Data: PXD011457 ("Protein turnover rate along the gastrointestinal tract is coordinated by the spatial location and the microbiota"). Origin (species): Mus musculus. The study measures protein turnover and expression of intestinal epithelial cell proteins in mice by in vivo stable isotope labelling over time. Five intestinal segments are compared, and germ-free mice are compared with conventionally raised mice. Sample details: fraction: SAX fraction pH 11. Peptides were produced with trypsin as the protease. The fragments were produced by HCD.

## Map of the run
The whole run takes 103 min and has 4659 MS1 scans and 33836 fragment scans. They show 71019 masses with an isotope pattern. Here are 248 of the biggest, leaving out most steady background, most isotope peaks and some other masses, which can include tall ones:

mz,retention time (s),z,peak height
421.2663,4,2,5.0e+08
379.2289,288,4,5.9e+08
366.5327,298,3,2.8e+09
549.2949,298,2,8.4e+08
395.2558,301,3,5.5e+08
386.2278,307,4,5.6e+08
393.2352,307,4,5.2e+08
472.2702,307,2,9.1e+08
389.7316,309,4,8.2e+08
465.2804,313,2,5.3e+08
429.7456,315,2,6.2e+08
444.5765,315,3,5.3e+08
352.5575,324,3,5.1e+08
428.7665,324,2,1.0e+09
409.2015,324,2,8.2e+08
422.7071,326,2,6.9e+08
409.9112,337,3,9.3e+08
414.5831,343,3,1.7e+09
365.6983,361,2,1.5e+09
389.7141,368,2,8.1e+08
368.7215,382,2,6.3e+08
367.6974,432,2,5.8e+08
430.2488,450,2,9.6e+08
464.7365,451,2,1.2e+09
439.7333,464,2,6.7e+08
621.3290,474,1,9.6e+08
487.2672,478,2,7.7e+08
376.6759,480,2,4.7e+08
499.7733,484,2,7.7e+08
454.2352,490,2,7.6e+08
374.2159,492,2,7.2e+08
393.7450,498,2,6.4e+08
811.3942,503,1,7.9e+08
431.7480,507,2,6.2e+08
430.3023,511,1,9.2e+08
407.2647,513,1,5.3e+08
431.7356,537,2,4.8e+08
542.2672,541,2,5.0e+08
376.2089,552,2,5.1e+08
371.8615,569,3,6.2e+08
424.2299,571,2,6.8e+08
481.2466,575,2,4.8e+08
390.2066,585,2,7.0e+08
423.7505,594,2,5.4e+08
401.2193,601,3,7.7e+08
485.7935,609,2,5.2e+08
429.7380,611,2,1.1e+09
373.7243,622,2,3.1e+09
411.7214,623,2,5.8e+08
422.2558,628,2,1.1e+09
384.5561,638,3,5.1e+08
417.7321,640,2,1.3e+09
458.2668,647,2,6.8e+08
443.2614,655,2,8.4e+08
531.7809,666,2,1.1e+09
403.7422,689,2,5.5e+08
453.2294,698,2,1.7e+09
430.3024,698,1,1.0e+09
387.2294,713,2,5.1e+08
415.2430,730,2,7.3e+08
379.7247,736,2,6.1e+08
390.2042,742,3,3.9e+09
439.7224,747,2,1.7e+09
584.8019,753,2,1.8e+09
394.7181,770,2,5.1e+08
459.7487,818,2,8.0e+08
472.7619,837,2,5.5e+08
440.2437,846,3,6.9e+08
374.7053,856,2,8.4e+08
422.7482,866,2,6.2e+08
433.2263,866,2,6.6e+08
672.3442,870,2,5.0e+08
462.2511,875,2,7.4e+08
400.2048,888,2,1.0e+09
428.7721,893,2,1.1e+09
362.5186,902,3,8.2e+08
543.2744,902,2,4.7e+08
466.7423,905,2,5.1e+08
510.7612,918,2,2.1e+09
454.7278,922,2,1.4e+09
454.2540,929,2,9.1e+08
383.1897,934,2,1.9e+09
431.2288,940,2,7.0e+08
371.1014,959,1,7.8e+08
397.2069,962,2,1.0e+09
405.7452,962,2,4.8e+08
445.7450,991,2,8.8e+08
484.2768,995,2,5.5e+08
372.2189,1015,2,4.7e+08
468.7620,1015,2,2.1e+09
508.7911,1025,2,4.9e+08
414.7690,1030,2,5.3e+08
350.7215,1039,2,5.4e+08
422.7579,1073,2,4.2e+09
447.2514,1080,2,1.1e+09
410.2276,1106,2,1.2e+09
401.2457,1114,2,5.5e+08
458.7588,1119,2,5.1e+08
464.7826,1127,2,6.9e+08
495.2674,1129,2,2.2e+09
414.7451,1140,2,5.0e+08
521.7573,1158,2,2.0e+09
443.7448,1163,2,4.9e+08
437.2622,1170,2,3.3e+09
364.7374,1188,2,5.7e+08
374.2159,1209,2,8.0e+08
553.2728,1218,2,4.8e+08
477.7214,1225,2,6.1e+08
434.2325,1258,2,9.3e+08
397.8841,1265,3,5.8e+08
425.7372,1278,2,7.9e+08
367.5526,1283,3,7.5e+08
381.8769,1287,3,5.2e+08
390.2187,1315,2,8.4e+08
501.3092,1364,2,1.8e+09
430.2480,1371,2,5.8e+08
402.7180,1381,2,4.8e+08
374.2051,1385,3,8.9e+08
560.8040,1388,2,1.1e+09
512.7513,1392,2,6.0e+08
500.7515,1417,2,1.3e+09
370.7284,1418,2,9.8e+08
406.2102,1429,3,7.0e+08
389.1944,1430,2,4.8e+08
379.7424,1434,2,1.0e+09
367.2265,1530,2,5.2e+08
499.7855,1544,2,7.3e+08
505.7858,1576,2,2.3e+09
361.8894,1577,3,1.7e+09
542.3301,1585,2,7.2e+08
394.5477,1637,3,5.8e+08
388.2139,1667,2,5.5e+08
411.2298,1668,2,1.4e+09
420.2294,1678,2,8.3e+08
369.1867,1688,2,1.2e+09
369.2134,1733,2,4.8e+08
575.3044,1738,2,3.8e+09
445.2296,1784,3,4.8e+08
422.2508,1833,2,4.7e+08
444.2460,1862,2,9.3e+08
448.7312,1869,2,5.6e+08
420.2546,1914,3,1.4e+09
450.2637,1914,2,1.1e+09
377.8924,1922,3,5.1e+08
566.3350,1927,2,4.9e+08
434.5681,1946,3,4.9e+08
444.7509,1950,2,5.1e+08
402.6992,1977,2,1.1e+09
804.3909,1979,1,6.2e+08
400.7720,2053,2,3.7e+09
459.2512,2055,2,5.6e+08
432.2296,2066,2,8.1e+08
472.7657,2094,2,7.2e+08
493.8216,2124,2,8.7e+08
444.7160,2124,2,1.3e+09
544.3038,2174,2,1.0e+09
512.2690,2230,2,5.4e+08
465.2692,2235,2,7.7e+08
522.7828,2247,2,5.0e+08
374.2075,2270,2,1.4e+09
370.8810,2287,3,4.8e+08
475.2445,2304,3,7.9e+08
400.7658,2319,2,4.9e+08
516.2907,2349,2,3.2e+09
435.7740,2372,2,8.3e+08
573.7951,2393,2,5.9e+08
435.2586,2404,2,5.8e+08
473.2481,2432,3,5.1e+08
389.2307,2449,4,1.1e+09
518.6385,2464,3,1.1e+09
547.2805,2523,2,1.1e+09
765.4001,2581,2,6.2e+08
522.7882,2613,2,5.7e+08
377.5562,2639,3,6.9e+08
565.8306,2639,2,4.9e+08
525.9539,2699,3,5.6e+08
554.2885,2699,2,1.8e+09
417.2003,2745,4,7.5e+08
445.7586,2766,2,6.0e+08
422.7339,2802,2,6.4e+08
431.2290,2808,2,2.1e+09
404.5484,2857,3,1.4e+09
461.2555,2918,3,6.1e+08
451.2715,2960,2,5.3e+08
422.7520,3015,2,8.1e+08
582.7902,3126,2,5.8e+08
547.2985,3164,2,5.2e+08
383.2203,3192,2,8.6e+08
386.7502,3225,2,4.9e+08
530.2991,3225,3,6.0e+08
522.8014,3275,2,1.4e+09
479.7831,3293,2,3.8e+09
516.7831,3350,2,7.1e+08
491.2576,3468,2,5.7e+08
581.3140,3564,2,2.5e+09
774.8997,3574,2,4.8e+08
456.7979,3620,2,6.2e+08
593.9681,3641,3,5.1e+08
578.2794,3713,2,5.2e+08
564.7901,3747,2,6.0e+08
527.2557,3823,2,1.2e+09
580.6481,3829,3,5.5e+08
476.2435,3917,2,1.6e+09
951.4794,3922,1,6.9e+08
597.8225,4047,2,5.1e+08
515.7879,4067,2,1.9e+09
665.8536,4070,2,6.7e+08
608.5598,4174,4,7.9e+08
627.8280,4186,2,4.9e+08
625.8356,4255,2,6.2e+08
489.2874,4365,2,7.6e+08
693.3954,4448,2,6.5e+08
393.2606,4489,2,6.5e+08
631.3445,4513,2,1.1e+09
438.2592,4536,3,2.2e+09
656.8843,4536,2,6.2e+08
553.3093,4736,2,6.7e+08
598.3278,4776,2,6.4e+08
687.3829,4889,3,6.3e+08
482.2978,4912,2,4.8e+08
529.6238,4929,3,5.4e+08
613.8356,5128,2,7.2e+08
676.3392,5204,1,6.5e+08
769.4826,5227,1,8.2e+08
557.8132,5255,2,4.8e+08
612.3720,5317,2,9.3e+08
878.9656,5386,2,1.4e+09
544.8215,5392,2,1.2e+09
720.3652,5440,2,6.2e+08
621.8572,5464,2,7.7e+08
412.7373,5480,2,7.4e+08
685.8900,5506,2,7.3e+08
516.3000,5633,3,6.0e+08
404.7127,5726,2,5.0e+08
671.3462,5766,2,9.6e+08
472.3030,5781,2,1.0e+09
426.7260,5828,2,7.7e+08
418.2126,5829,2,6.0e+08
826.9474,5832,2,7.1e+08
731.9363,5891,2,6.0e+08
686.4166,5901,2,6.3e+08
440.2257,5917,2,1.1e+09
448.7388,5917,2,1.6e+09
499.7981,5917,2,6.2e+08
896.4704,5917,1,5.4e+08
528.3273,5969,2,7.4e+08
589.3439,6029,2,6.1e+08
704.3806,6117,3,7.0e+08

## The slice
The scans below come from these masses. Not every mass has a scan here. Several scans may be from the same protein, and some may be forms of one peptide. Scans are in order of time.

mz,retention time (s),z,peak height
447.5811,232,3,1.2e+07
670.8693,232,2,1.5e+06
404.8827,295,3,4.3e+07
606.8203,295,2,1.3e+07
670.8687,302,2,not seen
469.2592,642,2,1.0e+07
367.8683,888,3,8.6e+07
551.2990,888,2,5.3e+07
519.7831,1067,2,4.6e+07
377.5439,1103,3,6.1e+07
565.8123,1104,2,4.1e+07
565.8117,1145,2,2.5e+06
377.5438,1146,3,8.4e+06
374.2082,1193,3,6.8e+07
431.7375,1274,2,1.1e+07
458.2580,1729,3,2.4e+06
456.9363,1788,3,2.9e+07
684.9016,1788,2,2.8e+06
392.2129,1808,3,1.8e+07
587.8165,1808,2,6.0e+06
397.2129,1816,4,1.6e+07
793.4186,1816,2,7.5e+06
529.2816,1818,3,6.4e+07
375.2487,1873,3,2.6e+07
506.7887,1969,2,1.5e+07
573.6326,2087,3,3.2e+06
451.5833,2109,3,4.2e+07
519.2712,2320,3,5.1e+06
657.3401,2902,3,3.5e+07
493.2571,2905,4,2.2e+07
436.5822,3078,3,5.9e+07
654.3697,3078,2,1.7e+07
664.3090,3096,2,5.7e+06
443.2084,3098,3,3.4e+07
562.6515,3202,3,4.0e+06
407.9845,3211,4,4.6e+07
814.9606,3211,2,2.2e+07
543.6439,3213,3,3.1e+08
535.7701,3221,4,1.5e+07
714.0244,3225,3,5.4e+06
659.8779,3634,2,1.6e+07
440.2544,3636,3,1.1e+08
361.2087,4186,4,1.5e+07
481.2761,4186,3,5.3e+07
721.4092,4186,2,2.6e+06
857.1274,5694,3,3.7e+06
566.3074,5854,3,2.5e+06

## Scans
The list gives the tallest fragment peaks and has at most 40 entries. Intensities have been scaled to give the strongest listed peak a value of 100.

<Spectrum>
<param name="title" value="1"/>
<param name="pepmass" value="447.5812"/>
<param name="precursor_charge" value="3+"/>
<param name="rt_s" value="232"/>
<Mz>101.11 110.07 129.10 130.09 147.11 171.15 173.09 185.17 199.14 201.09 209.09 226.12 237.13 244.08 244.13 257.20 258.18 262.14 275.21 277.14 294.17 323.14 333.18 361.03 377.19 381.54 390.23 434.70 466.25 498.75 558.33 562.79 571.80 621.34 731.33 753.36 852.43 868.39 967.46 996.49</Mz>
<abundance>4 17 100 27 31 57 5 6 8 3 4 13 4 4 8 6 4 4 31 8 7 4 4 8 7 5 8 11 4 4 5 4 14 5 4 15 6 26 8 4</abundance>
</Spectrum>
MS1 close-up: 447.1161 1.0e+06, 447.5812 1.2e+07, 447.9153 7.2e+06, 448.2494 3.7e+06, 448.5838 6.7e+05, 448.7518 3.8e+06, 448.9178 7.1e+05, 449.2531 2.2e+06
Fragment matches:
147.11 y1
275.21 y2
390.23 y3
571.80 y10^2+
381.54 y10^3+
621.34 y11^2+
199.14 b2
129.10 y1-H2O
130.09 y1-NH3
257.20 y2-H2O
258.18 y2-NH3
244.13 y4-H2O^2+
562.79 y10-H2O^2+
171.15 a2
173.09 int TA
237.13 int VH
294.17 int HR
466.25 int HRTA
101.11 imm K
110.07 imm H
Proposed peptide: VVHRTATADDKK
Confidence: 0.90
From: Transcription factor BTF3 (Btf3, Q64152) (or a close relative)

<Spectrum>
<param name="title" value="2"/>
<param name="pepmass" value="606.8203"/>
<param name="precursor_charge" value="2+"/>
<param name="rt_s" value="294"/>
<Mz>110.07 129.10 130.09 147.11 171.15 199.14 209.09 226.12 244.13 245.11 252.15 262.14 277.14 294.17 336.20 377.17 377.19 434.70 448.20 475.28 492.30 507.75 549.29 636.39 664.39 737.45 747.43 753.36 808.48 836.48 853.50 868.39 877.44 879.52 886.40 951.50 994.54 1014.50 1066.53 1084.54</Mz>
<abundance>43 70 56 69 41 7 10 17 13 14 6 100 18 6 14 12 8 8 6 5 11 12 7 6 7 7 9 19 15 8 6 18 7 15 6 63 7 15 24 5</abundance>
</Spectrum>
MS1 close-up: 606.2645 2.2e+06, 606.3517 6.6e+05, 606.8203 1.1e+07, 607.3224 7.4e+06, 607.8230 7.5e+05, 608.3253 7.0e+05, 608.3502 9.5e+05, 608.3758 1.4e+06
Compared with scan 1, this peptide measures about 128.10 Da lighter. The peaks in common include that scan's b2 and y1. Shifted by that mass, divided by the ion's charge: that scan's y3 to 262.14 (y2 here), y10^2+ to 507.75 (y9^2+ here).
Fragment matches:
147.11 y1
262.14 y2
377.17 y3
448.20 y4
877.44 y8
1014.50 y9
507.75 y9^2+
199.14 b2
336.20 b3
492.30 b4
664.39 b6
836.48 b8
951.50 b9
1066.53 b10
129.10 y1-H2O
130.09 y1-NH3
244.13 y2-H2O
245.11 y2-NH3
475.28 b4-NH3
747.43 b7-H2O
171.15 a2
636.39 a6
808.48 a8
294.17 int HR
110.07 imm H
Proposed peptide: VVHRTATADDK
Confidence: 0.99
From: Transcription factor BTF3 (Btf3, Q64152) (or a close relative)

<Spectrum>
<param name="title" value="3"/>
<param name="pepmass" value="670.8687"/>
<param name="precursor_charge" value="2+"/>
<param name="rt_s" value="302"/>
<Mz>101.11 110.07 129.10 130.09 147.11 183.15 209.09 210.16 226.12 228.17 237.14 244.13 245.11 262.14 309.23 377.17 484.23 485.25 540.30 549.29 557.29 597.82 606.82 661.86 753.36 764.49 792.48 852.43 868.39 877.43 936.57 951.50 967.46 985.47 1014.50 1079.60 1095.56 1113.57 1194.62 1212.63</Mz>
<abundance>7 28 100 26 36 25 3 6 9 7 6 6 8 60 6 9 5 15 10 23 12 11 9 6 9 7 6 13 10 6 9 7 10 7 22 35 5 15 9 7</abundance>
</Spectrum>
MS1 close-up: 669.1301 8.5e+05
Relative to scan 2, this peptide measures about 128.10 Da heavier. Shared peaks include that scan's y1, y2, y3, y8 and y9. Shifted by that mass: that scan's b6 to 792.48 (b7 here), b9 to 1079.60 (b10 here), b10 to 1194.62 (b11 here).
Fragment matches:
147.11 y1
262.14 y2
377.17 y3
877.43 y8
1014.50 y9
1113.57 y10
557.29 y10^2+
1212.63 y11
606.82 y11^2+
228.17 b2
792.48 b7
1079.60 b10
540.30 b10^2+
1194.62 b11
597.82 b11^2+
129.10 y1-H2O
130.09 y1-NH3
244.13 y2-H2O
245.11 y2-NH3
1095.56 y10-H2O
210.16 b2-H2O
309.23 b3-H2O
101.11 a1
764.49 a7
661.86 precursor-H2O^2+
237.14 int VH
110.07 imm H
Proposed peptide: KVVHRTATADDK
Confidence: 0.99
From: Transcription factor BTF3 (Btf3, Q64152) (or a close relative)

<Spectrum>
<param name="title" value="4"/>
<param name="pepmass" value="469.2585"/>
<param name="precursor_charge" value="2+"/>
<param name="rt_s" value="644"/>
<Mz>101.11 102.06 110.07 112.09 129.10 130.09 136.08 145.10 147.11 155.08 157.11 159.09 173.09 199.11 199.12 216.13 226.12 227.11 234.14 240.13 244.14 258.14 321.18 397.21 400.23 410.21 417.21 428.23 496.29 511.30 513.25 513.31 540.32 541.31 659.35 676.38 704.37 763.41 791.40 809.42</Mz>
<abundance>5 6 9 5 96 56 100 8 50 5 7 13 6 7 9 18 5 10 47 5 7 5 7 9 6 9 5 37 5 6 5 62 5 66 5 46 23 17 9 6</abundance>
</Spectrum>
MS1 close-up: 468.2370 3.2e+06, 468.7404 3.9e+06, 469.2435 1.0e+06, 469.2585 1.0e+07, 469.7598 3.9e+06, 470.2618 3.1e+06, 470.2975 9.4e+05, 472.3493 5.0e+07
Fragment matches:
147.11 y1
234.14 y2
397.21 y3
244.14 b2
428.23 b4
541.31 b5
704.37 b6
791.40 b7
129.10 y1-H2O
130.09 y1-NH3
216.13 y2-H2O
227.11 b2-NH3
410.21 b4-H2O
400.23 a4
513.31 a5
676.38 a6
763.41 a7
101.11 imm K
112.09 imm R-NH3
136.08 imm Y
Proposed peptide: RSPSIYSK
Confidence: 0.99
From: Claudin-8 (Cldn8, Q9Z260)

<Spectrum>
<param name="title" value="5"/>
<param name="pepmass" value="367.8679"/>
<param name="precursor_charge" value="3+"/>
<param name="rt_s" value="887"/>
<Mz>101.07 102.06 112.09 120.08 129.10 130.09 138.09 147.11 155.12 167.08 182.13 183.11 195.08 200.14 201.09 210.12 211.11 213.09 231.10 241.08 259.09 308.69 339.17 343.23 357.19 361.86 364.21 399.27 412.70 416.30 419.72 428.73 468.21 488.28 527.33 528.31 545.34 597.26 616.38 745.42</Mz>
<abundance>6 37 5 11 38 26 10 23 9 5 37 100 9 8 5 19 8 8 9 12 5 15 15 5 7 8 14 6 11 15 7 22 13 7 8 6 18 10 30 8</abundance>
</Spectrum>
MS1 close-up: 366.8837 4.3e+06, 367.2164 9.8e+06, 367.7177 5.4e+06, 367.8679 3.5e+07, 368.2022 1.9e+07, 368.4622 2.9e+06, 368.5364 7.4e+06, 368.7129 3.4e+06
Fragment matches:
147.11 y1
416.30 y3
545.34 y4
616.38 y5
308.69 y5^2+
745.42 y6
129.10 y1-H2O
130.09 y1-NH3
399.27 y3-NH3
527.33 y4-H2O
528.31 y4-NH3
364.21 y6-H2O^2+
428.73 y7-H2O^2+
210.12 b2-H2O
211.11 b2-NH3
339.17 b3-H2O
468.21 b4-H2O
412.70 b7-H2O^2+
101.07 a1
200.14 a2
361.86 precursor-H2O^3+
201.09 int EA
231.10 int EE-CO
241.08 int EE-H2O
259.09 int EE
357.19 int AER
102.06 imm E
112.09 imm R-NH3
Proposed peptide: QVEEAERLK
Confidence: 0.99
From: Plectin (Plec, Q9QXS1)

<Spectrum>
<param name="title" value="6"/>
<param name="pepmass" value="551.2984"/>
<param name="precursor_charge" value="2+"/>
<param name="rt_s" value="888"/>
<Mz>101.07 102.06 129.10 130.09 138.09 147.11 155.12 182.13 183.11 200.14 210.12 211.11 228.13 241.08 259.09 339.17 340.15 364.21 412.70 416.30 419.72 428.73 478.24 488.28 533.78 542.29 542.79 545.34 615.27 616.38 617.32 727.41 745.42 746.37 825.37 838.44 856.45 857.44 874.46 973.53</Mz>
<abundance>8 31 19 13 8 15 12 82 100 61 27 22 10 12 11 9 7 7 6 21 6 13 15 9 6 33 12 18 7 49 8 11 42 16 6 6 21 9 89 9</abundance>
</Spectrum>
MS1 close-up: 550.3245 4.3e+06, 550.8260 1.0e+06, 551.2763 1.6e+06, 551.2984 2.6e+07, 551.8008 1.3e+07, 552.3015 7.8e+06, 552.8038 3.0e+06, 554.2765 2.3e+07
Same neutral mass as scan 5, in a different charge state and at about the same time. Shared peaks include that scan's y1, y3, y4, y5 and y6.
Fragment matches:
147.11 y1
416.30 y3
545.34 y4
616.38 y5
745.42 y6
874.46 y7
973.53 y8
228.13 b2
478.24 b8^2+
129.10 y1-H2O
130.09 y1-NH3
727.41 y6-H2O
364.21 y6-H2O^2+
856.45 y7-H2O
857.44 y7-NH3
428.73 y7-H2O^2+
210.12 b2-H2O
211.11 b2-NH3
339.17 b3-H2O
340.15 b3-NH3
825.37 b7-NH3
412.70 b7-H2O^2+
101.07 a1
200.14 a2
542.29 precursor-H2O^2+
542.79 precursor-NH3^2+
241.08 int EE-H2O
259.09 int EE
102.06 imm E
Proposed peptide: QVEEAERLK
Confidence: 0.99
From: Plectin (Plec, Q9QXS1)

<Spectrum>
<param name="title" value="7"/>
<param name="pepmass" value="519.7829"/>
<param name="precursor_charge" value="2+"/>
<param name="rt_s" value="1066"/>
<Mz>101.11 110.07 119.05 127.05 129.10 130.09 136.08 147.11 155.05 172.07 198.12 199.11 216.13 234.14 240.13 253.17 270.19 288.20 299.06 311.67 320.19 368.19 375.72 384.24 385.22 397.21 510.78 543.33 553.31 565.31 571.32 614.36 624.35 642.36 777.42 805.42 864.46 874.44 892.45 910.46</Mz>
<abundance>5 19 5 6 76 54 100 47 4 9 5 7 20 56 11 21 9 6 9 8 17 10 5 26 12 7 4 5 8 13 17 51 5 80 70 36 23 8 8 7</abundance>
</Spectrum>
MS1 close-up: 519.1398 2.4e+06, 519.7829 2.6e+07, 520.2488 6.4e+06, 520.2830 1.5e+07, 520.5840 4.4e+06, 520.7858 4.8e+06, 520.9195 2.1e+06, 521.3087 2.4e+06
Fragment matches:
147.11 y1
234.14 y2
397.21 y3
270.19 b2
385.22 b3
571.32 b5
642.36 b6
805.42 b7
892.45 b8
129.10 y1-H2O
130.09 y1-NH3
216.13 y2-H2O
253.17 b2-NH3
368.19 b3-NH3
553.31 b5-H2O
624.35 b6-H2O
874.44 b8-H2O
543.33 a5
614.36 a6
777.42 a7
864.46 a8
510.78 precursor-H2O^2+
101.11 imm K
136.08 imm Y
Proposed peptide: LRDVSAYSK
Confidence: 0.99
From: Plectin (Plec, Q9QXS1)

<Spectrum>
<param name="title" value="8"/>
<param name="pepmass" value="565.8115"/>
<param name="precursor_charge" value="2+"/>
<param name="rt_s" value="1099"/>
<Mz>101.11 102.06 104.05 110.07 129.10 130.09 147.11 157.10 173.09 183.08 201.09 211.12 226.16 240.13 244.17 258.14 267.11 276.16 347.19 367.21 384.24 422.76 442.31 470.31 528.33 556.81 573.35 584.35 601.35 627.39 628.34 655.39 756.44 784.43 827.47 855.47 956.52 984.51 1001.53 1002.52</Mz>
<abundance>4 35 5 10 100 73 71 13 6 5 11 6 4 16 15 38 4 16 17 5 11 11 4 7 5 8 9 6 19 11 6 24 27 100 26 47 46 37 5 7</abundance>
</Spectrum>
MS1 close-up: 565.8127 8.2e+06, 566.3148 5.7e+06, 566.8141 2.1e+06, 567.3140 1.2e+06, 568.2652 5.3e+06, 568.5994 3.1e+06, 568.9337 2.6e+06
Fragment matches:
147.11 y1
276.16 y2
347.19 y3
157.10 b2
384.24 b4
584.35 b6
655.39 b7
784.43 b8
855.47 b9
984.51 b10
130.09 y1-NH3
258.14 y2-H2O
956.52 y9-H2O
367.21 b4-NH3
129.10 a2
627.39 a7
756.44 a8
827.47 a9
556.81 precursor-H2O^2+
173.09 int AE-CO
183.08 int AE-H2O
201.09 int AE
101.11 imm K
102.06 imm E
Proposed peptide: GVARLSAEAEK
Confidence: 0.99
From: Plectin (Plec, Q9QXS1)

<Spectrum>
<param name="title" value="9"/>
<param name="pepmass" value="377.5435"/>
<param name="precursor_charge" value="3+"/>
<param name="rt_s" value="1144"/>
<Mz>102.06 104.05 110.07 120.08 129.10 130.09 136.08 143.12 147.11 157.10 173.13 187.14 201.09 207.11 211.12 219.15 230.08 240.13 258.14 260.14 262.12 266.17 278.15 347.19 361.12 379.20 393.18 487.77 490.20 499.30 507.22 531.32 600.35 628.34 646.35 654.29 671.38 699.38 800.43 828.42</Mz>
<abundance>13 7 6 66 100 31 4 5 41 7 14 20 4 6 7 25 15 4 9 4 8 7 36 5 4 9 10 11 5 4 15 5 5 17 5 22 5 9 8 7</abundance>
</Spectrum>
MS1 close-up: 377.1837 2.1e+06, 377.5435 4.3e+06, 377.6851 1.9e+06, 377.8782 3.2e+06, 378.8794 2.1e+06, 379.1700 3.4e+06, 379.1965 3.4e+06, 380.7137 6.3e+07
Same neutral mass as scan 8, in a different charge state. Shared peaks include that scan's b2, y1 and y3.
Fragment matches:
147.11 y1
347.19 y3
487.77 y9^2+
157.10 b2
130.09 y1-NH3
258.14 y2-H2O
129.10 a2
102.06 imm E
Proposed peptide: GVARLSAEAEK
Confidence: 0.90
From: Plectin (Plec, Q9QXS1)

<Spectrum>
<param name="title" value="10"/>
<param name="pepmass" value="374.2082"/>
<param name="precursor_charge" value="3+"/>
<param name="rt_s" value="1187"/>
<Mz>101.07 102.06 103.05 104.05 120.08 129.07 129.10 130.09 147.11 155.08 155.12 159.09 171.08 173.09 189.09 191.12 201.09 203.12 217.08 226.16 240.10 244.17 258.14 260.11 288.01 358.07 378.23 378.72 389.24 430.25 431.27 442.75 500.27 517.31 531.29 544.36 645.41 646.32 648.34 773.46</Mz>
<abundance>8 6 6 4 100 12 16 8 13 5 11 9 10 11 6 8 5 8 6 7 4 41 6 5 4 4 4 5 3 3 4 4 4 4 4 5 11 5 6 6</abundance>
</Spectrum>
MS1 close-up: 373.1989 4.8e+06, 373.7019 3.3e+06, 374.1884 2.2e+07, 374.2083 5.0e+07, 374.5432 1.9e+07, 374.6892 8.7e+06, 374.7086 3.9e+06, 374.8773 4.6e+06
Fragment matches:
147.11 y1
431.27 y3
544.36 y4
645.41 y5
773.46 y6
129.10 y1-H2O
130.09 y1-NH3
258.14 y2-NH3
378.23 y6-H2O^2+
378.72 y6-NH3^2+
442.75 y7-H2O^2+
191.12 a2
173.09 int AE-CO
201.09 int AE
101.07 imm Q
102.06 imm E
120.08 imm F
Proposed peptide: FAEQTLRQK
Confidence: 0.99
From: Plectin (Plec, Q9QXS1)

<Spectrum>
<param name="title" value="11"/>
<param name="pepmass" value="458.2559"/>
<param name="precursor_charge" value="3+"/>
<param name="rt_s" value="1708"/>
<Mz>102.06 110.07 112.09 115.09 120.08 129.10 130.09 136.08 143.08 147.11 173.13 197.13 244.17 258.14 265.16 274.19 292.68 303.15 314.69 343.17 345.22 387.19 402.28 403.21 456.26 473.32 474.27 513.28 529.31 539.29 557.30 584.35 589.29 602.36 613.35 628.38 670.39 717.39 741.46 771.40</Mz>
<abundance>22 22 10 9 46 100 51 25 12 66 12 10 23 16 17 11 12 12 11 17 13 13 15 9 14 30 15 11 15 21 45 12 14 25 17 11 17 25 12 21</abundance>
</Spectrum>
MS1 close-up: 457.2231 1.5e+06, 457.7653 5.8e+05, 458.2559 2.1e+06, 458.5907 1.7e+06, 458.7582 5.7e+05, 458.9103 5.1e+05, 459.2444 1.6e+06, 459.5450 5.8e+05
Fragment matches:
147.11 y1
402.28 y3
473.32 y4
602.36 y5
717.39 y6
343.17 b3
456.26 b4
557.30 b5
771.40 b7
129.10 y1-H2O
130.09 y1-NH3
584.35 y5-H2O
292.68 y5-H2O^2+
539.29 b5-H2O
529.31 a5
102.06 imm E
112.09 imm R-NH3
Proposed peptide: GERLTVDEAVRK
Confidence: 0.99
From: Plectin (Plec, Q9QXS1)

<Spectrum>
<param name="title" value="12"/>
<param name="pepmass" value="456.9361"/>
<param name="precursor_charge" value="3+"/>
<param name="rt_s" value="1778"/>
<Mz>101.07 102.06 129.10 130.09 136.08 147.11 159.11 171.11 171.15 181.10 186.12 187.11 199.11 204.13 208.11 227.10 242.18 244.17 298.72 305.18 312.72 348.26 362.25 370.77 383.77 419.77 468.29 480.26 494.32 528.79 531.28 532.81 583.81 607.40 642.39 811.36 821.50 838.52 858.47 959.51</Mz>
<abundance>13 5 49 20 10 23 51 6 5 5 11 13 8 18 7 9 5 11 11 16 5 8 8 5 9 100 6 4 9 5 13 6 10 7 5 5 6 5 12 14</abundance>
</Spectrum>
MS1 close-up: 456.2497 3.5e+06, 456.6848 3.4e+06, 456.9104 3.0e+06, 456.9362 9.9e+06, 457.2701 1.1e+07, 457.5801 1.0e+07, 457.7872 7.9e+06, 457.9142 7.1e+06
Fragment matches:
147.11 y1
204.13 y2
305.18 y3
531.28 y5
312.72 b5^2+
362.25 b6^2+
838.52 b7
419.77 b7^2+
468.29 b8^2+
532.81 b9^2+
129.10 y1-H2O
130.09 y1-NH3
186.12 y2-H2O
187.11 y2-NH3
494.32 b4-NH3
607.40 b5-NH3
821.50 b7-NH3
199.11 int PE-CO
227.10 int PE
102.06 imm E
Proposed peptide: RRVVIVDPETGK
Confidence: 0.99
From: Plectin (Plec, Q9QXS1)

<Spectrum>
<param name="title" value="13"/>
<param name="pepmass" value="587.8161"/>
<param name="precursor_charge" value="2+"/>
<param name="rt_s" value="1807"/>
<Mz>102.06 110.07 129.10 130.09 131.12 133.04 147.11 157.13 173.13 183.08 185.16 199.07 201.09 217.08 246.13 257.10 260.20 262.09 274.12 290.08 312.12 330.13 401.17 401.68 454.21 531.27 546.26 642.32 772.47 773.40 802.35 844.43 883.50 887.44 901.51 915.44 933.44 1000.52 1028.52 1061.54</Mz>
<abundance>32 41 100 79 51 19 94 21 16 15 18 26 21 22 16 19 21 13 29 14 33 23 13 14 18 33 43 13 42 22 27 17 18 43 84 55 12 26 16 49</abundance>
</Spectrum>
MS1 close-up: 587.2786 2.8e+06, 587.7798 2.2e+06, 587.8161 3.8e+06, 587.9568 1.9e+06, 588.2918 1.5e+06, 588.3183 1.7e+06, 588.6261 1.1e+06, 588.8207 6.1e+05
Fragment matches:
147.11 y1
260.20 y2
772.47 y7
901.51 y8
1061.54 y9
531.27 y9^2+
274.12 b2
915.44 b8
1028.52 b9
129.10 y1-H2O
130.09 y1-NH3
883.50 y8-H2O
246.13 a2
887.44 a8
1000.52 a9
183.08 int EA-H2O
201.09 int EA
262.09 int C(cam)E-CO
290.08 int C(cam)E
102.06 imm E
133.04 imm C(cam)
Proposed peptide: IC(cam)EADRVAIK
Confidence: 0.99
From: Exportin-2 (Cse1l, Q9ERK4)

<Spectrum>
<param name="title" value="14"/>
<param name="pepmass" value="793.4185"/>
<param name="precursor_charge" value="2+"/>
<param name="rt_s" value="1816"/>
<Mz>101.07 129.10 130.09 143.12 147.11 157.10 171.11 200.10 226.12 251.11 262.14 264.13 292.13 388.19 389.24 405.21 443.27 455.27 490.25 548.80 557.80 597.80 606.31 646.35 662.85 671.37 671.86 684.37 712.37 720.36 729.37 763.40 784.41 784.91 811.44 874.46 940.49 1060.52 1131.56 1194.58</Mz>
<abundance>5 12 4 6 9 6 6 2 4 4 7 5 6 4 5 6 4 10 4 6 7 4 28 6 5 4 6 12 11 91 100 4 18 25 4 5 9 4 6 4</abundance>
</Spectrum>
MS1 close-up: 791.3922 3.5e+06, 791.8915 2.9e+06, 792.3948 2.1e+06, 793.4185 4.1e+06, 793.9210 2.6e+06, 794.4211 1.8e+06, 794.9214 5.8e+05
Fragment matches:
147.11 y1
262.14 y2
490.25 y4
646.35 y5
874.46 y7
1060.52 y9
1131.56 y10
171.11 b2
455.27 b4
712.37 b7
811.44 b8
940.49 b9
548.80 b10^2+
606.31 b11^2+
662.85 b12^2+
720.36 b13^2+
129.10 y1-H2O
130.09 y1-NH3
1194.58 b11-NH3
597.80 b11-NH3^2+
143.12 a2
784.41 precursor-H2O^2+
784.91 precursor-NH3^2+
200.10 int AQ
101.07 imm Q
Proposed peptide: VAQRAGEVERDLDK
Confidence: 0.99
From: Plectin (Plec, Q9QXS1)

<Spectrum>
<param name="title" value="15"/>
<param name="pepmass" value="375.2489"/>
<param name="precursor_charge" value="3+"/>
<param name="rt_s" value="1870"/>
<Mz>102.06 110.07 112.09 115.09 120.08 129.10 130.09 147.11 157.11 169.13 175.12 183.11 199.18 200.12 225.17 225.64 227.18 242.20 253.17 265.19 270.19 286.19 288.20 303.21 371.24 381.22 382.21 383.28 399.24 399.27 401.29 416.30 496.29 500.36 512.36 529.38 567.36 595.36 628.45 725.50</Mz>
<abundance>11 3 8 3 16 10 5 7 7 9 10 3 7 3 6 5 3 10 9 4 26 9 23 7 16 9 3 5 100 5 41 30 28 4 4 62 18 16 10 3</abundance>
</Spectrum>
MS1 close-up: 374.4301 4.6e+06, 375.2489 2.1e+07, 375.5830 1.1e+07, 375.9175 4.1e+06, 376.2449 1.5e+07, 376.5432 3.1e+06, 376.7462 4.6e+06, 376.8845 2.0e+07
Fragment matches:
147.11 y1
303.21 y2
416.30 y3
529.38 y4
265.19 y4^2+
628.45 y5
725.50 y6
270.19 b2
399.24 b3
200.12 b3^2+
496.29 b4
595.36 b5
129.10 y1-H2O
130.09 y1-NH3
286.19 y2-NH3
399.27 y3-NH3
512.36 y4-NH3
253.17 b2-NH3
381.22 b3-H2O
382.21 b3-NH3
242.20 a2
371.24 a3
567.36 a5
199.18 int LI-CO
227.18 int LI
383.28 int LIR
102.06 imm E
112.09 imm R-NH3
Proposed peptide: RIEPVLIRK
Confidence: 0.99
From: Serine protease inhibitor Kazal-type 1 (Spink1, P09036)

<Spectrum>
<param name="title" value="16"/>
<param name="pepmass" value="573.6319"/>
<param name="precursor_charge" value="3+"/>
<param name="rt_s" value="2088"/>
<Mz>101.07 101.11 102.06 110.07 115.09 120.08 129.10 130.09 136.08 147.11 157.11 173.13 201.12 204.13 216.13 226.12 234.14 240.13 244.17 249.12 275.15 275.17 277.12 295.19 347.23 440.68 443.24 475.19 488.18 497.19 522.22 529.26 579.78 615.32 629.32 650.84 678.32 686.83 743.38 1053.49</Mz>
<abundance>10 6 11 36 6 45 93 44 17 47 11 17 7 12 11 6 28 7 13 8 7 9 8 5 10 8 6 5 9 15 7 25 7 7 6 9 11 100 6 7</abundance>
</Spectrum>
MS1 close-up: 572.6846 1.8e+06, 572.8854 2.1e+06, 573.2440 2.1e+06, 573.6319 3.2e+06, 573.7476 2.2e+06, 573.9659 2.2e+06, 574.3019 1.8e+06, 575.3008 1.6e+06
Fragment matches:
147.11 y1
234.14 y2
347.23 y3
443.24 b7^2+
529.26 b9^2+
579.78 b10^2+
629.32 b11^2+
686.83 b12^2+
743.38 b13^2+
129.10 y1-H2O
130.09 y1-NH3
216.13 y2-H2O
678.32 b12-NH3^2+
173.13 int TV-CO
201.12 int TV
226.12 int QP
101.07 imm Q
101.11 imm K
136.08 imm Y
Proposed peptide: RYPSQPRGDTVDLSK
Confidence: 0.99
From: Alpha-N-acetylglucosaminidase (Naglu, O88325)

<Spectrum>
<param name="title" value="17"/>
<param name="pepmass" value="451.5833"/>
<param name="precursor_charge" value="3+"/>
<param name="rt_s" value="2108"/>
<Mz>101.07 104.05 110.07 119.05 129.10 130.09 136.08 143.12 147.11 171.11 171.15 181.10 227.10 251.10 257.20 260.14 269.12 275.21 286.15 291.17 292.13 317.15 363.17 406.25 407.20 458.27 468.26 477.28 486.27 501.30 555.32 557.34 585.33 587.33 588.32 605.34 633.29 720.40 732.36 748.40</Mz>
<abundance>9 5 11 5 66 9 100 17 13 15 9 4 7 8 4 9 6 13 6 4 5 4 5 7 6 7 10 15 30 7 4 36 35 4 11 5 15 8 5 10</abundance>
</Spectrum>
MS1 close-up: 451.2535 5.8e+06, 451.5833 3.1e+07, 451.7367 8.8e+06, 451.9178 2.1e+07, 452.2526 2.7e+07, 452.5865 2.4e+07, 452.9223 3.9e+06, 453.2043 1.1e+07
Fragment matches:
147.11 y1
275.21 y2
406.25 y3
477.28 y4
605.34 y5
286.15 b2
486.27 b4
585.33 b5
748.40 b6
129.10 y1-H2O
130.09 y1-NH3
257.20 y2-H2O
588.32 y5-NH3
269.12 b2-NH3
468.26 b4-H2O
458.27 a4
557.34 a5
720.40 a6
260.14 int MK
292.13 int YQ
363.17 int YQA
101.07 imm Q
104.05 imm M
136.08 imm Y
Proposed peptide: ERLSVYQAMKK
Confidence: 0.99
From: Plectin (Plec, Q9QXS1)

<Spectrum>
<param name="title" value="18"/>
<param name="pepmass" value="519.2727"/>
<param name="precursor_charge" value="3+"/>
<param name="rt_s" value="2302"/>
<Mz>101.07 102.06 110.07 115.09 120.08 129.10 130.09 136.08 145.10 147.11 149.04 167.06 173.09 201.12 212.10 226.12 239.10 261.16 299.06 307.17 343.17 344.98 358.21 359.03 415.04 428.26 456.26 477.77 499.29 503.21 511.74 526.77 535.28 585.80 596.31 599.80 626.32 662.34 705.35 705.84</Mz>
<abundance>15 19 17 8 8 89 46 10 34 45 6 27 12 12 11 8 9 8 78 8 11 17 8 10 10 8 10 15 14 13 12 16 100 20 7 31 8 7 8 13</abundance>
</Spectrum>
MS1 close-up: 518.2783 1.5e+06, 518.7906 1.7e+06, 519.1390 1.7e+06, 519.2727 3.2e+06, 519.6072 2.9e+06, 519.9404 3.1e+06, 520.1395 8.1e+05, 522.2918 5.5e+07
Fragment matches:
147.11 y1
261.16 y2
358.21 y3
307.17 b4^2+
477.77 b7^2+
535.28 b8^2+
599.80 b9^2+
705.35 b11^2+
129.10 y1-H2O
130.09 y1-NH3
596.31 b4-NH3
526.77 b8-NH3^2+
102.06 imm E
705.84 b11^2+ M+1
Proposed peptide: RNWRIVEDEPNK
Confidence: 0.99
From: Exportin-2 (Cse1l, Q9ERK4)

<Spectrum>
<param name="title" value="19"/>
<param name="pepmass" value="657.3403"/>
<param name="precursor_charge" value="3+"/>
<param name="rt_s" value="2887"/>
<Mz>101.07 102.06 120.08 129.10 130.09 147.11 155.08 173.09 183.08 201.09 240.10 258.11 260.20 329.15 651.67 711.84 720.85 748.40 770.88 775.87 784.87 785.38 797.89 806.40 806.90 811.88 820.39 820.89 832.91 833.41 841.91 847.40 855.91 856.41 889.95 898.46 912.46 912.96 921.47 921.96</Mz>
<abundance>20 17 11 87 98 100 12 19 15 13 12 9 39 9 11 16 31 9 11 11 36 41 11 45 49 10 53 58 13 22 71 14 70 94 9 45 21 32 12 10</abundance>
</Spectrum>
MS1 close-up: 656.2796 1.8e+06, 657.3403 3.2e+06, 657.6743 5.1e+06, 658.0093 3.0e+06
Fragment matches:
147.11 y1
260.20 y2
201.09 b2
720.85 b13^2+
784.87 b14^2+
820.39 b15^2+
855.91 b16^2+
912.46 b17^2+
129.10 y1-H2O
130.09 y1-NH3
748.40 y14-NH3^2+
183.08 b2-H2O
711.84 b13-H2O^2+
775.87 b14-H2O^2+
811.88 b15-NH3^2+
847.40 b16-NH3^2+
102.06 a1
173.09 a2
651.67 precursor-NH3^3+
240.10 int EQ-H2O
258.11 int EQ
329.15 int AEQ
101.07 imm Q
785.38 b14^2+ M+1
820.89 b15^2+ M+1
856.41 b16^2+ M+1
912.96 b17^2+ M+1
Proposed peptide: EAEQEAARRAQAEQAALK
Confidence: 0.90
From: Plectin (Plec, Q9QXS1)

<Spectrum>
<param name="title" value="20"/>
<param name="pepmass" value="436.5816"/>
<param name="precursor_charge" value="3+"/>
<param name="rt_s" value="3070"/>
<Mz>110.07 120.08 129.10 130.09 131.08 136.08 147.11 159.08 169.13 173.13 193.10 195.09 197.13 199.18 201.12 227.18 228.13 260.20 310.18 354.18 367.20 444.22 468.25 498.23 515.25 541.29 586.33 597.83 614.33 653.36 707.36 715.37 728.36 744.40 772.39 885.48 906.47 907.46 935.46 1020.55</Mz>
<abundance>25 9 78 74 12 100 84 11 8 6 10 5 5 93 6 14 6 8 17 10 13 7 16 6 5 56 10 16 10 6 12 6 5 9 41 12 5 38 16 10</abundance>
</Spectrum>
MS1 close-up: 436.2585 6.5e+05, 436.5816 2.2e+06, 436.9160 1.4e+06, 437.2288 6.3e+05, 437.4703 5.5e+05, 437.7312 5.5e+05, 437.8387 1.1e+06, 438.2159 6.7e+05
Fragment matches:
147.11 y1
310.18 y2
367.20 y3
468.25 y4
541.29 y10^2+
597.83 y11^2+
227.18 b2
129.10 y1-H2O
130.09 y1-NH3
906.47 y8-NH3
653.36 b6-NH3
199.18 a2
131.08 int SA-CO
159.08 int SA
173.13 int LS-CO
201.12 int LS
444.22 int SAER
136.08 imm Y
Proposed peptide: LLSAERAVTGYK
Confidence: 0.99
From: Plectin (Plec, Q9QXS1)

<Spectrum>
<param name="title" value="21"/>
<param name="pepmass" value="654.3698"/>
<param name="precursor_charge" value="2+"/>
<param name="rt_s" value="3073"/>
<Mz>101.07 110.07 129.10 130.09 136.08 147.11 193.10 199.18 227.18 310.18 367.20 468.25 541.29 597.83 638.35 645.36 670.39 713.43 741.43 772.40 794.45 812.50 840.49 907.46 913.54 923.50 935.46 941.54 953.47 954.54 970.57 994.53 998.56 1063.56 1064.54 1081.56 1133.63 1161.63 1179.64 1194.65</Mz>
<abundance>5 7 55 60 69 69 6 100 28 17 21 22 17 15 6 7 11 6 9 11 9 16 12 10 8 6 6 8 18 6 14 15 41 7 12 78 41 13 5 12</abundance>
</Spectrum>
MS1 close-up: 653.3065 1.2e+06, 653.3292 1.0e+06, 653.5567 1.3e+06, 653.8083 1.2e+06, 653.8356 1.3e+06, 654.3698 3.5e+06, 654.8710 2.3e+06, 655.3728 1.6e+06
Same neutral mass as scan 20, in a different charge state and at about the same time. Recurring here: that scan's b2, y1, y2, y3, y4, y10^2+ and y11^2+.
Fragment matches:
147.11 y1
310.18 y2
367.20 y3
468.25 y4
638.35 y6
794.45 y7
923.50 y8
994.53 y9
1081.56 y10
541.29 y10^2+
1194.65 y11
597.83 y11^2+
227.18 b2
670.39 b6
741.43 b7
840.49 b8
941.54 b9
998.56 b10
1161.63 b11
129.10 y1-H2O
130.09 y1-NH3
1063.56 y10-H2O
1064.54 y10-NH3
199.18 a2
713.43 a7
812.50 a8
913.54 a9
970.57 a10
1133.63 a11
645.36 precursor-H2O^2+
136.08 imm Y
Proposed peptide: LLSAERAVTGYK
Confidence: 0.99
From: Plectin (Plec, Q9QXS1)

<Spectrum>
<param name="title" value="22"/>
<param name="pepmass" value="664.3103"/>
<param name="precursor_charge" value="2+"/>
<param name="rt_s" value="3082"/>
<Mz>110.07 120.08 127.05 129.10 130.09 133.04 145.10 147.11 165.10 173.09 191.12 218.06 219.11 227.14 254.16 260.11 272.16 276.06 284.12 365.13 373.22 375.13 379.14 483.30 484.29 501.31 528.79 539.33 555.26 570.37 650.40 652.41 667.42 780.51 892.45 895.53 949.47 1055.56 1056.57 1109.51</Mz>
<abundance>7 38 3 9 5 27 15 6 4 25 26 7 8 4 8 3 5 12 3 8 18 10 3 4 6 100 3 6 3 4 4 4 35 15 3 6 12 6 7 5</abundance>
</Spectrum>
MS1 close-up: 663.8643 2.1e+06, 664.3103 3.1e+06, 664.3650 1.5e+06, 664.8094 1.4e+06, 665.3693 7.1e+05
Fragment matches:
147.11 y1
501.31 y4
892.45 y7
949.47 y8
1109.51 y9
555.26 y9^2+
219.11 b2
379.14 b3
129.10 y1-H2O
130.09 y1-NH3
483.30 y4-H2O
484.29 y4-NH3
191.12 a2
218.06 int C(cam)G
254.16 int PR
365.13 int FC(cam)G
120.08 imm F
133.04 imm C(cam)
Proposed peptide: AFC(cam)GFEDPRTK
Confidence: 0.99
From: Plectin (Plec, Q9QXS1)
Apparently also in the isolation window: TAVC(cam)DIPPRGLK, charge 2, m/z 663.86; its peaks: b2 173.09, b3 272.16, y5 570.37, y6 667.42, y7 780.51, y8 895.53, y9 1055.56

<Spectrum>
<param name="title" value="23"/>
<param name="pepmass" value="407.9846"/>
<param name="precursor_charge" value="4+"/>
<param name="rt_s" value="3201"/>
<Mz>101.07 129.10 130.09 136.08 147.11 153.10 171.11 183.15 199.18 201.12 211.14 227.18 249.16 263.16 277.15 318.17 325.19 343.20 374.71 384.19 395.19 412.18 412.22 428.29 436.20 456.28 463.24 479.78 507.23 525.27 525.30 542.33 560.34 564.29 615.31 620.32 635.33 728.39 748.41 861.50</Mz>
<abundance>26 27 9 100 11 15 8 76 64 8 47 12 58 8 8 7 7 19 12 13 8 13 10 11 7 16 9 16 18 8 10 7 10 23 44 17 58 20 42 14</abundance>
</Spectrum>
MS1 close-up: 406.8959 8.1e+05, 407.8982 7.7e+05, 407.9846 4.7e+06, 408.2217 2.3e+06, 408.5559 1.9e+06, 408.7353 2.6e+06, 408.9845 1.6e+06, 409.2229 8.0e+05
Fragment matches:
147.11 y1
463.24 y3
564.29 y4
635.33 y5
318.17 y5^2+
748.41 y6
374.71 y6^2+
861.50 y7
479.78 y8^2+
343.20 b3
456.28 b4
129.10 y1-H2O
130.09 y1-NH3
211.14 b2-NH3
325.19 b3-H2O
525.30 b5-H2O
263.16 b5-H2O^2+
428.29 a4
101.07 imm Q
Proposed peptide: KVDLSQPLIATC(cam)RK
Confidence: 0.99
From: Thiosulfate sulfurtransferase (Tst, P52196)

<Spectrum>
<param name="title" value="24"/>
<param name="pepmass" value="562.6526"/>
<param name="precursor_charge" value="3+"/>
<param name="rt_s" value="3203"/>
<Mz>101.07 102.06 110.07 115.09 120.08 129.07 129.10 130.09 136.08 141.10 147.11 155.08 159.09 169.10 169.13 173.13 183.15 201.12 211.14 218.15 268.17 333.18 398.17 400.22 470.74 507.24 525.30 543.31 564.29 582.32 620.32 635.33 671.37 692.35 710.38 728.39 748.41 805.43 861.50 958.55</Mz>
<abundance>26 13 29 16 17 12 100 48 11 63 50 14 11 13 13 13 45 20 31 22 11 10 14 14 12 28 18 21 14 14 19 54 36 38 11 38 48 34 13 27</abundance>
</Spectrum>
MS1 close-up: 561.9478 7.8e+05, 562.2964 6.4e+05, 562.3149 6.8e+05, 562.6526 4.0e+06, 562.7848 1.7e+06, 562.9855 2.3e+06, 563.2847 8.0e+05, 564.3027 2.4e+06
Relative to scan 23, this peptide measures about 57.03 Da heavier. Recurring here: that scan's y1, y4, y5, y6 and y7. Shifted by that mass: scan 23's b3 to 400.22.
Fragment matches:
147.11 y1
564.29 y4
635.33 y5
748.41 y6
861.50 y7
958.55 y8
400.22 b3
728.39 b6
129.10 y1-H2O
130.09 y1-NH3
268.17 b2-NH3
582.32 b5-H2O
710.38 b6-H2O
101.07 imm Q
Proposed peptide: (cam)-KVDLSQPLIATC(cam)RK
Confidence: 0.65
Alternative assignments: K(cam)VDLSQPLIATC(cam)RK (0.05)
Too few site-determining ions to place the modification firmly.
From: Thiosulfate sulfurtransferase (Tst, P52196), if the peptide is right

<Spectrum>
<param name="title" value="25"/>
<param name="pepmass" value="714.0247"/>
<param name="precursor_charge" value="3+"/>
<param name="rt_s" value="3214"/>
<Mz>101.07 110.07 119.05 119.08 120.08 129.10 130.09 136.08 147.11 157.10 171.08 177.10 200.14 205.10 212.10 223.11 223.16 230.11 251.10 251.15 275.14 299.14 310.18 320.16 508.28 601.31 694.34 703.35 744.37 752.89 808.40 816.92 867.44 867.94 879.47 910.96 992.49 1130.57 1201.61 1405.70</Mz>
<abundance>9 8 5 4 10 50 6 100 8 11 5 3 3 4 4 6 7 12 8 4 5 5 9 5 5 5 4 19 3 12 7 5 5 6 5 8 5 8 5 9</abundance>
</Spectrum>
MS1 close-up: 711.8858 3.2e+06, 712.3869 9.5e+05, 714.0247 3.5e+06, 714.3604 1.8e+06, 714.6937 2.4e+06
Fragment matches:
147.11 y1
310.18 y2
508.28 y4
879.47 y7
1130.57 y10
1201.61 y11
601.31 y11^2+
1405.70 y13
703.35 y13^2+
752.89 y14^2+
816.92 y15^2+
867.44 y16^2+
910.96 y17^2+
992.49 y18^2+
157.10 b2
320.16 b3
130.09 y1-NH3
694.34 y13-H2O^2+
744.37 y14-NH3^2+
808.40 y15-NH3^2+
129.10 a2
177.10 int GF-CO
205.10 int GF
212.10 int NP
223.11 int YS-CO
230.11 int TQ
251.10 int YS
101.07 imm Q
110.07 imm H
120.08 imm F
136.08 imm Y
867.94 y16^2+ M+1
Proposed peptide: GVYSTQVGFAGGHTRNPTYK
Confidence: 0.99
From: Mitochondrial peptide methionine sulfoxide reductase (Msra, Q9D6Y7)

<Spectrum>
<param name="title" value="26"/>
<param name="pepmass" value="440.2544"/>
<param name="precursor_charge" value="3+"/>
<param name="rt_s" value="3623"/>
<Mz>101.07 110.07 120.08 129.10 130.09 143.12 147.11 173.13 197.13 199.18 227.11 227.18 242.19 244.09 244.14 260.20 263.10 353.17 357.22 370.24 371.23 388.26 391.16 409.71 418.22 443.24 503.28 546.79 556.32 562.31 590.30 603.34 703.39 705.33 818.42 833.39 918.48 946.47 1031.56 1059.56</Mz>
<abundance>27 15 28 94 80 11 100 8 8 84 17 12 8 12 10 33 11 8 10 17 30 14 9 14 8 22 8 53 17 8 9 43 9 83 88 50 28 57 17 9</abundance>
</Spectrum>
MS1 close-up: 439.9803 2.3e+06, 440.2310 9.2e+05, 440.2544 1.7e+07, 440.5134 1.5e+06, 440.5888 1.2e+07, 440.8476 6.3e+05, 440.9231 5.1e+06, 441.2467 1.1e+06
Fragment matches:
147.11 y1
260.20 y2
388.26 y3
503.28 y4
546.79 y9^2+
603.34 y10^2+
227.18 b2
1059.56 b9
129.10 y1-H2O
130.09 y1-NH3
242.19 y2-H2O
370.24 y3-H2O
371.23 y3-NH3
199.18 a2
1031.56 a9
244.09 int DQ
244.14 int SR
263.10 int FD
357.22 int LSR
391.16 int QFD
443.24 int SRAQ
101.07 imm Q
120.08 imm F
Proposed peptide: ILSRAQFDQLK
Confidence: 0.99
From: Plectin (Plec, Q9QXS1)

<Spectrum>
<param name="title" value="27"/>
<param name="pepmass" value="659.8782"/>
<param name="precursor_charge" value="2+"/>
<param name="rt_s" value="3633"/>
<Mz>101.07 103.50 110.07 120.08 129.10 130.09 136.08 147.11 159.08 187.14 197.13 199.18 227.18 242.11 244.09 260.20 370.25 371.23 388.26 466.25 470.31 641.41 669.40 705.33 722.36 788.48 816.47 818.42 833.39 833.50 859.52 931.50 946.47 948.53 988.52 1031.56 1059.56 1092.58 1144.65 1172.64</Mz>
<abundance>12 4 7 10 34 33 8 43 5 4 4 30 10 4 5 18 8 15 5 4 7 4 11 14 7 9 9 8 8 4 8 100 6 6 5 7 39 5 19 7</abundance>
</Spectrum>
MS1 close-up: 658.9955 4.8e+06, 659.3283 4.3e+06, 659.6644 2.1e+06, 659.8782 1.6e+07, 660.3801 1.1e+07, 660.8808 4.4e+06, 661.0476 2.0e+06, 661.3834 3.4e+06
Same neutral mass as scan 26, at another charge and at about the same time. The peaks in common include scan 26's b2, b9, y1, y2 and y3.
Fragment matches:
147.11 y1
260.20 y2
388.26 y3
1092.58 y9
227.18 b2
470.31 b4
669.40 b6
816.47 b7
931.50 b8
466.25 b8^2+
1059.56 b9
1172.64 b10
129.10 y1-H2O
130.09 y1-NH3
370.25 y3-H2O
371.23 y3-NH3
988.52 y8-NH3
199.18 a2
641.41 a6
788.48 a7
1031.56 a9
1144.65 a10
244.09 int DQ
101.07 imm Q
120.08 imm F
Proposed peptide: ILSRAQFDQLK
Confidence: 0.99
From: Plectin (Plec, Q9QXS1)

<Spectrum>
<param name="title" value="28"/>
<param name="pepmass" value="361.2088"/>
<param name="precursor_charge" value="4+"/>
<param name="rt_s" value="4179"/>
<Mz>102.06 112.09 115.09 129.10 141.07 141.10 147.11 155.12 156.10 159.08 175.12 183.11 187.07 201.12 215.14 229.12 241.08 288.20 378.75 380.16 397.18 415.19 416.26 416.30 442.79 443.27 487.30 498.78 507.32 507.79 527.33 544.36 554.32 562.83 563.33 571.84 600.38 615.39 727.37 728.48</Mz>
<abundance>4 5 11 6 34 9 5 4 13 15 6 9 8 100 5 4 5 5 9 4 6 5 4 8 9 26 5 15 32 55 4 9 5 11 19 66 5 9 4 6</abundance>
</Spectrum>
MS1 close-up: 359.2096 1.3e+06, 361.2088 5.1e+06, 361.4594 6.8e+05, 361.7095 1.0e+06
Fragment matches:
147.11 y1
416.30 y3
544.36 y4
615.39 y5
728.48 y6
442.79 y7^2+
507.32 y8^2+
571.84 y9^2+
187.07 b2
129.10 y1-H2O
527.33 y4-NH3
562.83 y9-H2O^2+
563.33 y9-NH3^2+
159.08 a2
397.18 int EER-H2O
415.19 int EER
102.06 imm E
112.09 imm R-NH3
Proposed peptide: ADIEERLAQLRK
Confidence: 0.99
From: Plectin (Plec, Q9QXS1)

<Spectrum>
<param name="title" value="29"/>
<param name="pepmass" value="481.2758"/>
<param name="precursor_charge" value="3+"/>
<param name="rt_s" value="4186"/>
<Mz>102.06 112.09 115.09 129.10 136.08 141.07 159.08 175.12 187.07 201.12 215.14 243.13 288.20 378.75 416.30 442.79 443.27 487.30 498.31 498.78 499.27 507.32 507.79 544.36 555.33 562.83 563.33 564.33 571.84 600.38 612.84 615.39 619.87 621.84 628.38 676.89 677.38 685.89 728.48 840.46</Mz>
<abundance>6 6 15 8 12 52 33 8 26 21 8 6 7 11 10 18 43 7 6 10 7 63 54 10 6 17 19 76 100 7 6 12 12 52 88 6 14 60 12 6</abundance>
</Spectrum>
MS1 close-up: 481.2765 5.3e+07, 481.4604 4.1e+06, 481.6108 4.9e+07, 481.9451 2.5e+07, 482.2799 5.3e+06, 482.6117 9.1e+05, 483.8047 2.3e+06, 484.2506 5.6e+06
The same neutral mass as scan 28, in a different charge state and at about the same time. Recurring here: that scan's b2, y3, y4, y5, y6, y7^2+, y8^2+ and y9^2+.
Fragment matches:
416.30 y3
544.36 y4
615.39 y5
728.48 y6
442.79 y7^2+
507.32 y8^2+
571.84 y9^2+
628.38 y10^2+
685.89 y11^2+
187.07 b2
129.10 y1-H2O
498.31 y8-H2O^2+
562.83 y9-H2O^2+
563.33 y9-NH3^2+
619.87 y10-NH3^2+
676.89 y11-H2O^2+
677.38 y11-NH3^2+
159.08 a2
215.14 int IE-CO
243.13 int IE
102.06 imm E
112.09 imm R-NH3
Proposed peptide: ADIEERLAQLRK
Confidence: 0.99
From: Plectin (Plec, Q9QXS1)

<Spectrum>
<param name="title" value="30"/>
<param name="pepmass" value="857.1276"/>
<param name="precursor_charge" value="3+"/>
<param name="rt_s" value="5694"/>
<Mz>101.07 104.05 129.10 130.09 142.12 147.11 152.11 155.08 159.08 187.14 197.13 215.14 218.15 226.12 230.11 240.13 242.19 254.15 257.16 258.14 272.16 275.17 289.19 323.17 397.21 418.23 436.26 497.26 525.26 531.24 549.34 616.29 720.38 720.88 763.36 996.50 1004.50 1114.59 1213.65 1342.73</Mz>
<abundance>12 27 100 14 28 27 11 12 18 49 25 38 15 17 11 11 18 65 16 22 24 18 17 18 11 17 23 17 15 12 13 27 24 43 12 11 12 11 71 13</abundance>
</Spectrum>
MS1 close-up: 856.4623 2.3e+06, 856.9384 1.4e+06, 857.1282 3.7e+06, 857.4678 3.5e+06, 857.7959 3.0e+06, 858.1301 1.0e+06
Fragment matches:
147.11 y1
218.15 y2
289.19 y3
418.23 y4
1213.65 y12
215.14 b2
272.16 b3
129.10 y1-H2O
130.09 y1-NH3
197.13 b2-H2O
254.15 b3-H2O
187.14 a2
230.11 int TGA
397.21 int PGLE
101.07 imm Q
Proposed peptide: LTGAGGGGC(cam)GITLLKPGLEQATVEAAK
Confidence: 0.90
From: Mevalonate kinase (Mvk, Q9R008)

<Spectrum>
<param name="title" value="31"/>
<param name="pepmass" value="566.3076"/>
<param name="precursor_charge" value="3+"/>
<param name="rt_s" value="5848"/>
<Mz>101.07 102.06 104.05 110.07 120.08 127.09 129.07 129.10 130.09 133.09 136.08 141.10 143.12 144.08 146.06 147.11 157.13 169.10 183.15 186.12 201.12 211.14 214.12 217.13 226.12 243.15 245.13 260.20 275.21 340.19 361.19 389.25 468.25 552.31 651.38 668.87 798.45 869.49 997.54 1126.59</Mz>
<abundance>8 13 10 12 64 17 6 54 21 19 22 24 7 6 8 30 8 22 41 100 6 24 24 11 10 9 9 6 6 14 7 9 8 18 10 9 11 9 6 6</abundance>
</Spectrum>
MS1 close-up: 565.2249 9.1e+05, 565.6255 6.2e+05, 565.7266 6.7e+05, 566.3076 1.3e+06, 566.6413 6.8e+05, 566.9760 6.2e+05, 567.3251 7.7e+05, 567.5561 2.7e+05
Fragment matches:
147.11 y1
275.21 y2
389.25 y3
552.31 y4
651.38 y5
798.45 y6
869.49 y7
997.54 y8
1126.59 y9
668.87 y11^2+
214.12 b2
361.19 b3
129.10 y1-H2O
130.09 y1-NH3
186.12 a2
183.15 int PL-CO
211.14 int PL
217.13 int FP-CO
243.15 int NK
245.13 int FP
340.19 int PLE
468.25 int PLEQ
101.07 imm Q
102.06 imm E
120.08 imm F
136.08 imm Y
Proposed peptide: NVFPLEQAFVYNKK
Confidence: 0.99
From: Alpha-N-acetylglucosaminidase (Naglu, O88325)

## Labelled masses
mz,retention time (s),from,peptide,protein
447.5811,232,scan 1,VVHRTATADDKK,Btf3 (or a close relative)
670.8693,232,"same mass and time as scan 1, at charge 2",VVHRTATADDKK,Btf3 (or a close relative)
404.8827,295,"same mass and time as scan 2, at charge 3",VVHRTATADDK,Btf3 (or a close relative)
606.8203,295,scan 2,VVHRTATADDK,Btf3 (or a close relative)
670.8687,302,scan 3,KVVHRTATADDK,Btf3 (or a close relative)
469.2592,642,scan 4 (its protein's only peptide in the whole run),RSPSIYSK,Cldn8 (rests on one peptide)
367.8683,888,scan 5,QVEEAERLK,Plec
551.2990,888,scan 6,QVEEAERLK,Plec
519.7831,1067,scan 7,LRDVSAYSK,Plec
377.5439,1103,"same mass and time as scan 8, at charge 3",GVARLSAEAEK,Plec
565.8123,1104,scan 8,GVARLSAEAEK,Plec
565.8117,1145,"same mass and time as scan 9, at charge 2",GVARLSAEAEK,Plec
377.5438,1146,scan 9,GVARLSAEAEK,Plec
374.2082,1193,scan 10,FAEQTLRQK,Plec
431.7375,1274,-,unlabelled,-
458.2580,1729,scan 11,GERLTVDEAVRK,Plec
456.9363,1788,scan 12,RRVVIVDPETGK,Plec
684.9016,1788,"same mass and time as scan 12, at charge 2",RRVVIVDPETGK,Plec
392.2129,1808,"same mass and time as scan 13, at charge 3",IC(cam)EADRVAIK,Cse1l
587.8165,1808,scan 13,IC(cam)EADRVAIK,Cse1l
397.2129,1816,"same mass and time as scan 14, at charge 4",VAQRAGEVERDLDK,Plec
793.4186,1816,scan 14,VAQRAGEVERDLDK,Plec
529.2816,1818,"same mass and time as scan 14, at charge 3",VAQRAGEVERDLDK,Plec
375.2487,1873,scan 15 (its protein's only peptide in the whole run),RIEPVLIRK,Spink1 (rests on one peptide)
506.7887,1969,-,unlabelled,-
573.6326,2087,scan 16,RYPSQPRGDTVDLSK,Naglu
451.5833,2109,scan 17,ERLSVYQAMKK,Plec
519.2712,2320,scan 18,RNWRIVEDEPNK,Cse1l
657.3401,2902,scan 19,EAEQEAARRAQAEQAALK,Plec
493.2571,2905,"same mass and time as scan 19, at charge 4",EAEQEAARRAQAEQAALK,Plec
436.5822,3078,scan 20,LLSAERAVTGYK,Plec
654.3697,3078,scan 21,LLSAERAVTGYK,Plec
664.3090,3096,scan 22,AFC(cam)GFEDPRTK,Plec
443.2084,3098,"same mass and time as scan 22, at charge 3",AFC(cam)GFEDPRTK,Plec
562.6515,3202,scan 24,(cam)-KVDLSQPLIATC(cam)RK (uncertain),"Tst, if the peptide is right"
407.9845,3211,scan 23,KVDLSQPLIATC(cam)RK,Tst
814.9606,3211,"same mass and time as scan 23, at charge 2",KVDLSQPLIATC(cam)RK,Tst
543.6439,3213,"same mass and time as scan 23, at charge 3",KVDLSQPLIATC(cam)RK,Tst
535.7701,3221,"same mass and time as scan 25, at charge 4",GVYSTQVGFAGGHTRNPTYK,Msra
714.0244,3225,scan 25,GVYSTQVGFAGGHTRNPTYK,Msra
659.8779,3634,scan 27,ILSRAQFDQLK,Plec
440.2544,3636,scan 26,ILSRAQFDQLK,Plec
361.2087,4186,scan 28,ADIEERLAQLRK,Plec
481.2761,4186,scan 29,ADIEERLAQLRK,Plec
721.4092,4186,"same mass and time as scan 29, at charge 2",ADIEERLAQLRK,Plec
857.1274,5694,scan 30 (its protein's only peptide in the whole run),LTGAGGGGC(cam)GITLLKPGLEQATVEAAK,Mvk (rests on one peptide)
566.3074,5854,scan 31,NVFPLEQAFVYNKK,Naglu

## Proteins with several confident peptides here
- Scans 1, 2 and 3: 3 peptides of Transcription factor BTF3 (Btf3, Q64152). These scans cover residues 73-85 of its 204 residues. Each could also come from a close relative.
- Scans 5, 6, 7, 8, 9, 10, 11, 12, 14, 17, 19, 20, 21, 22, 26, 27, 28 and 29: 13 peptides of Plectin (Plec, Q9QXS1). These scans cover residues 579-592, 1184-1194, 2034-2045, 2255-2263, 2286-2303, 2318-2326, 2911-2922, 3466-3476, 3883-3894, 4089-4099, 4283-4294, 4499-4509 and 4569-4577 of its 4691 residues.
- Scans 13 and 18: 2 peptides of Exportin-2 (Cse1l, Q9ERK4). These scans cover residues 72-93 of its 971 residues.
- Scans 16 and 31: 2 peptides of Alpha-N-acetylglucosaminidase (Naglu, O88325). These scans cover residues 698-726 of its 739 residues.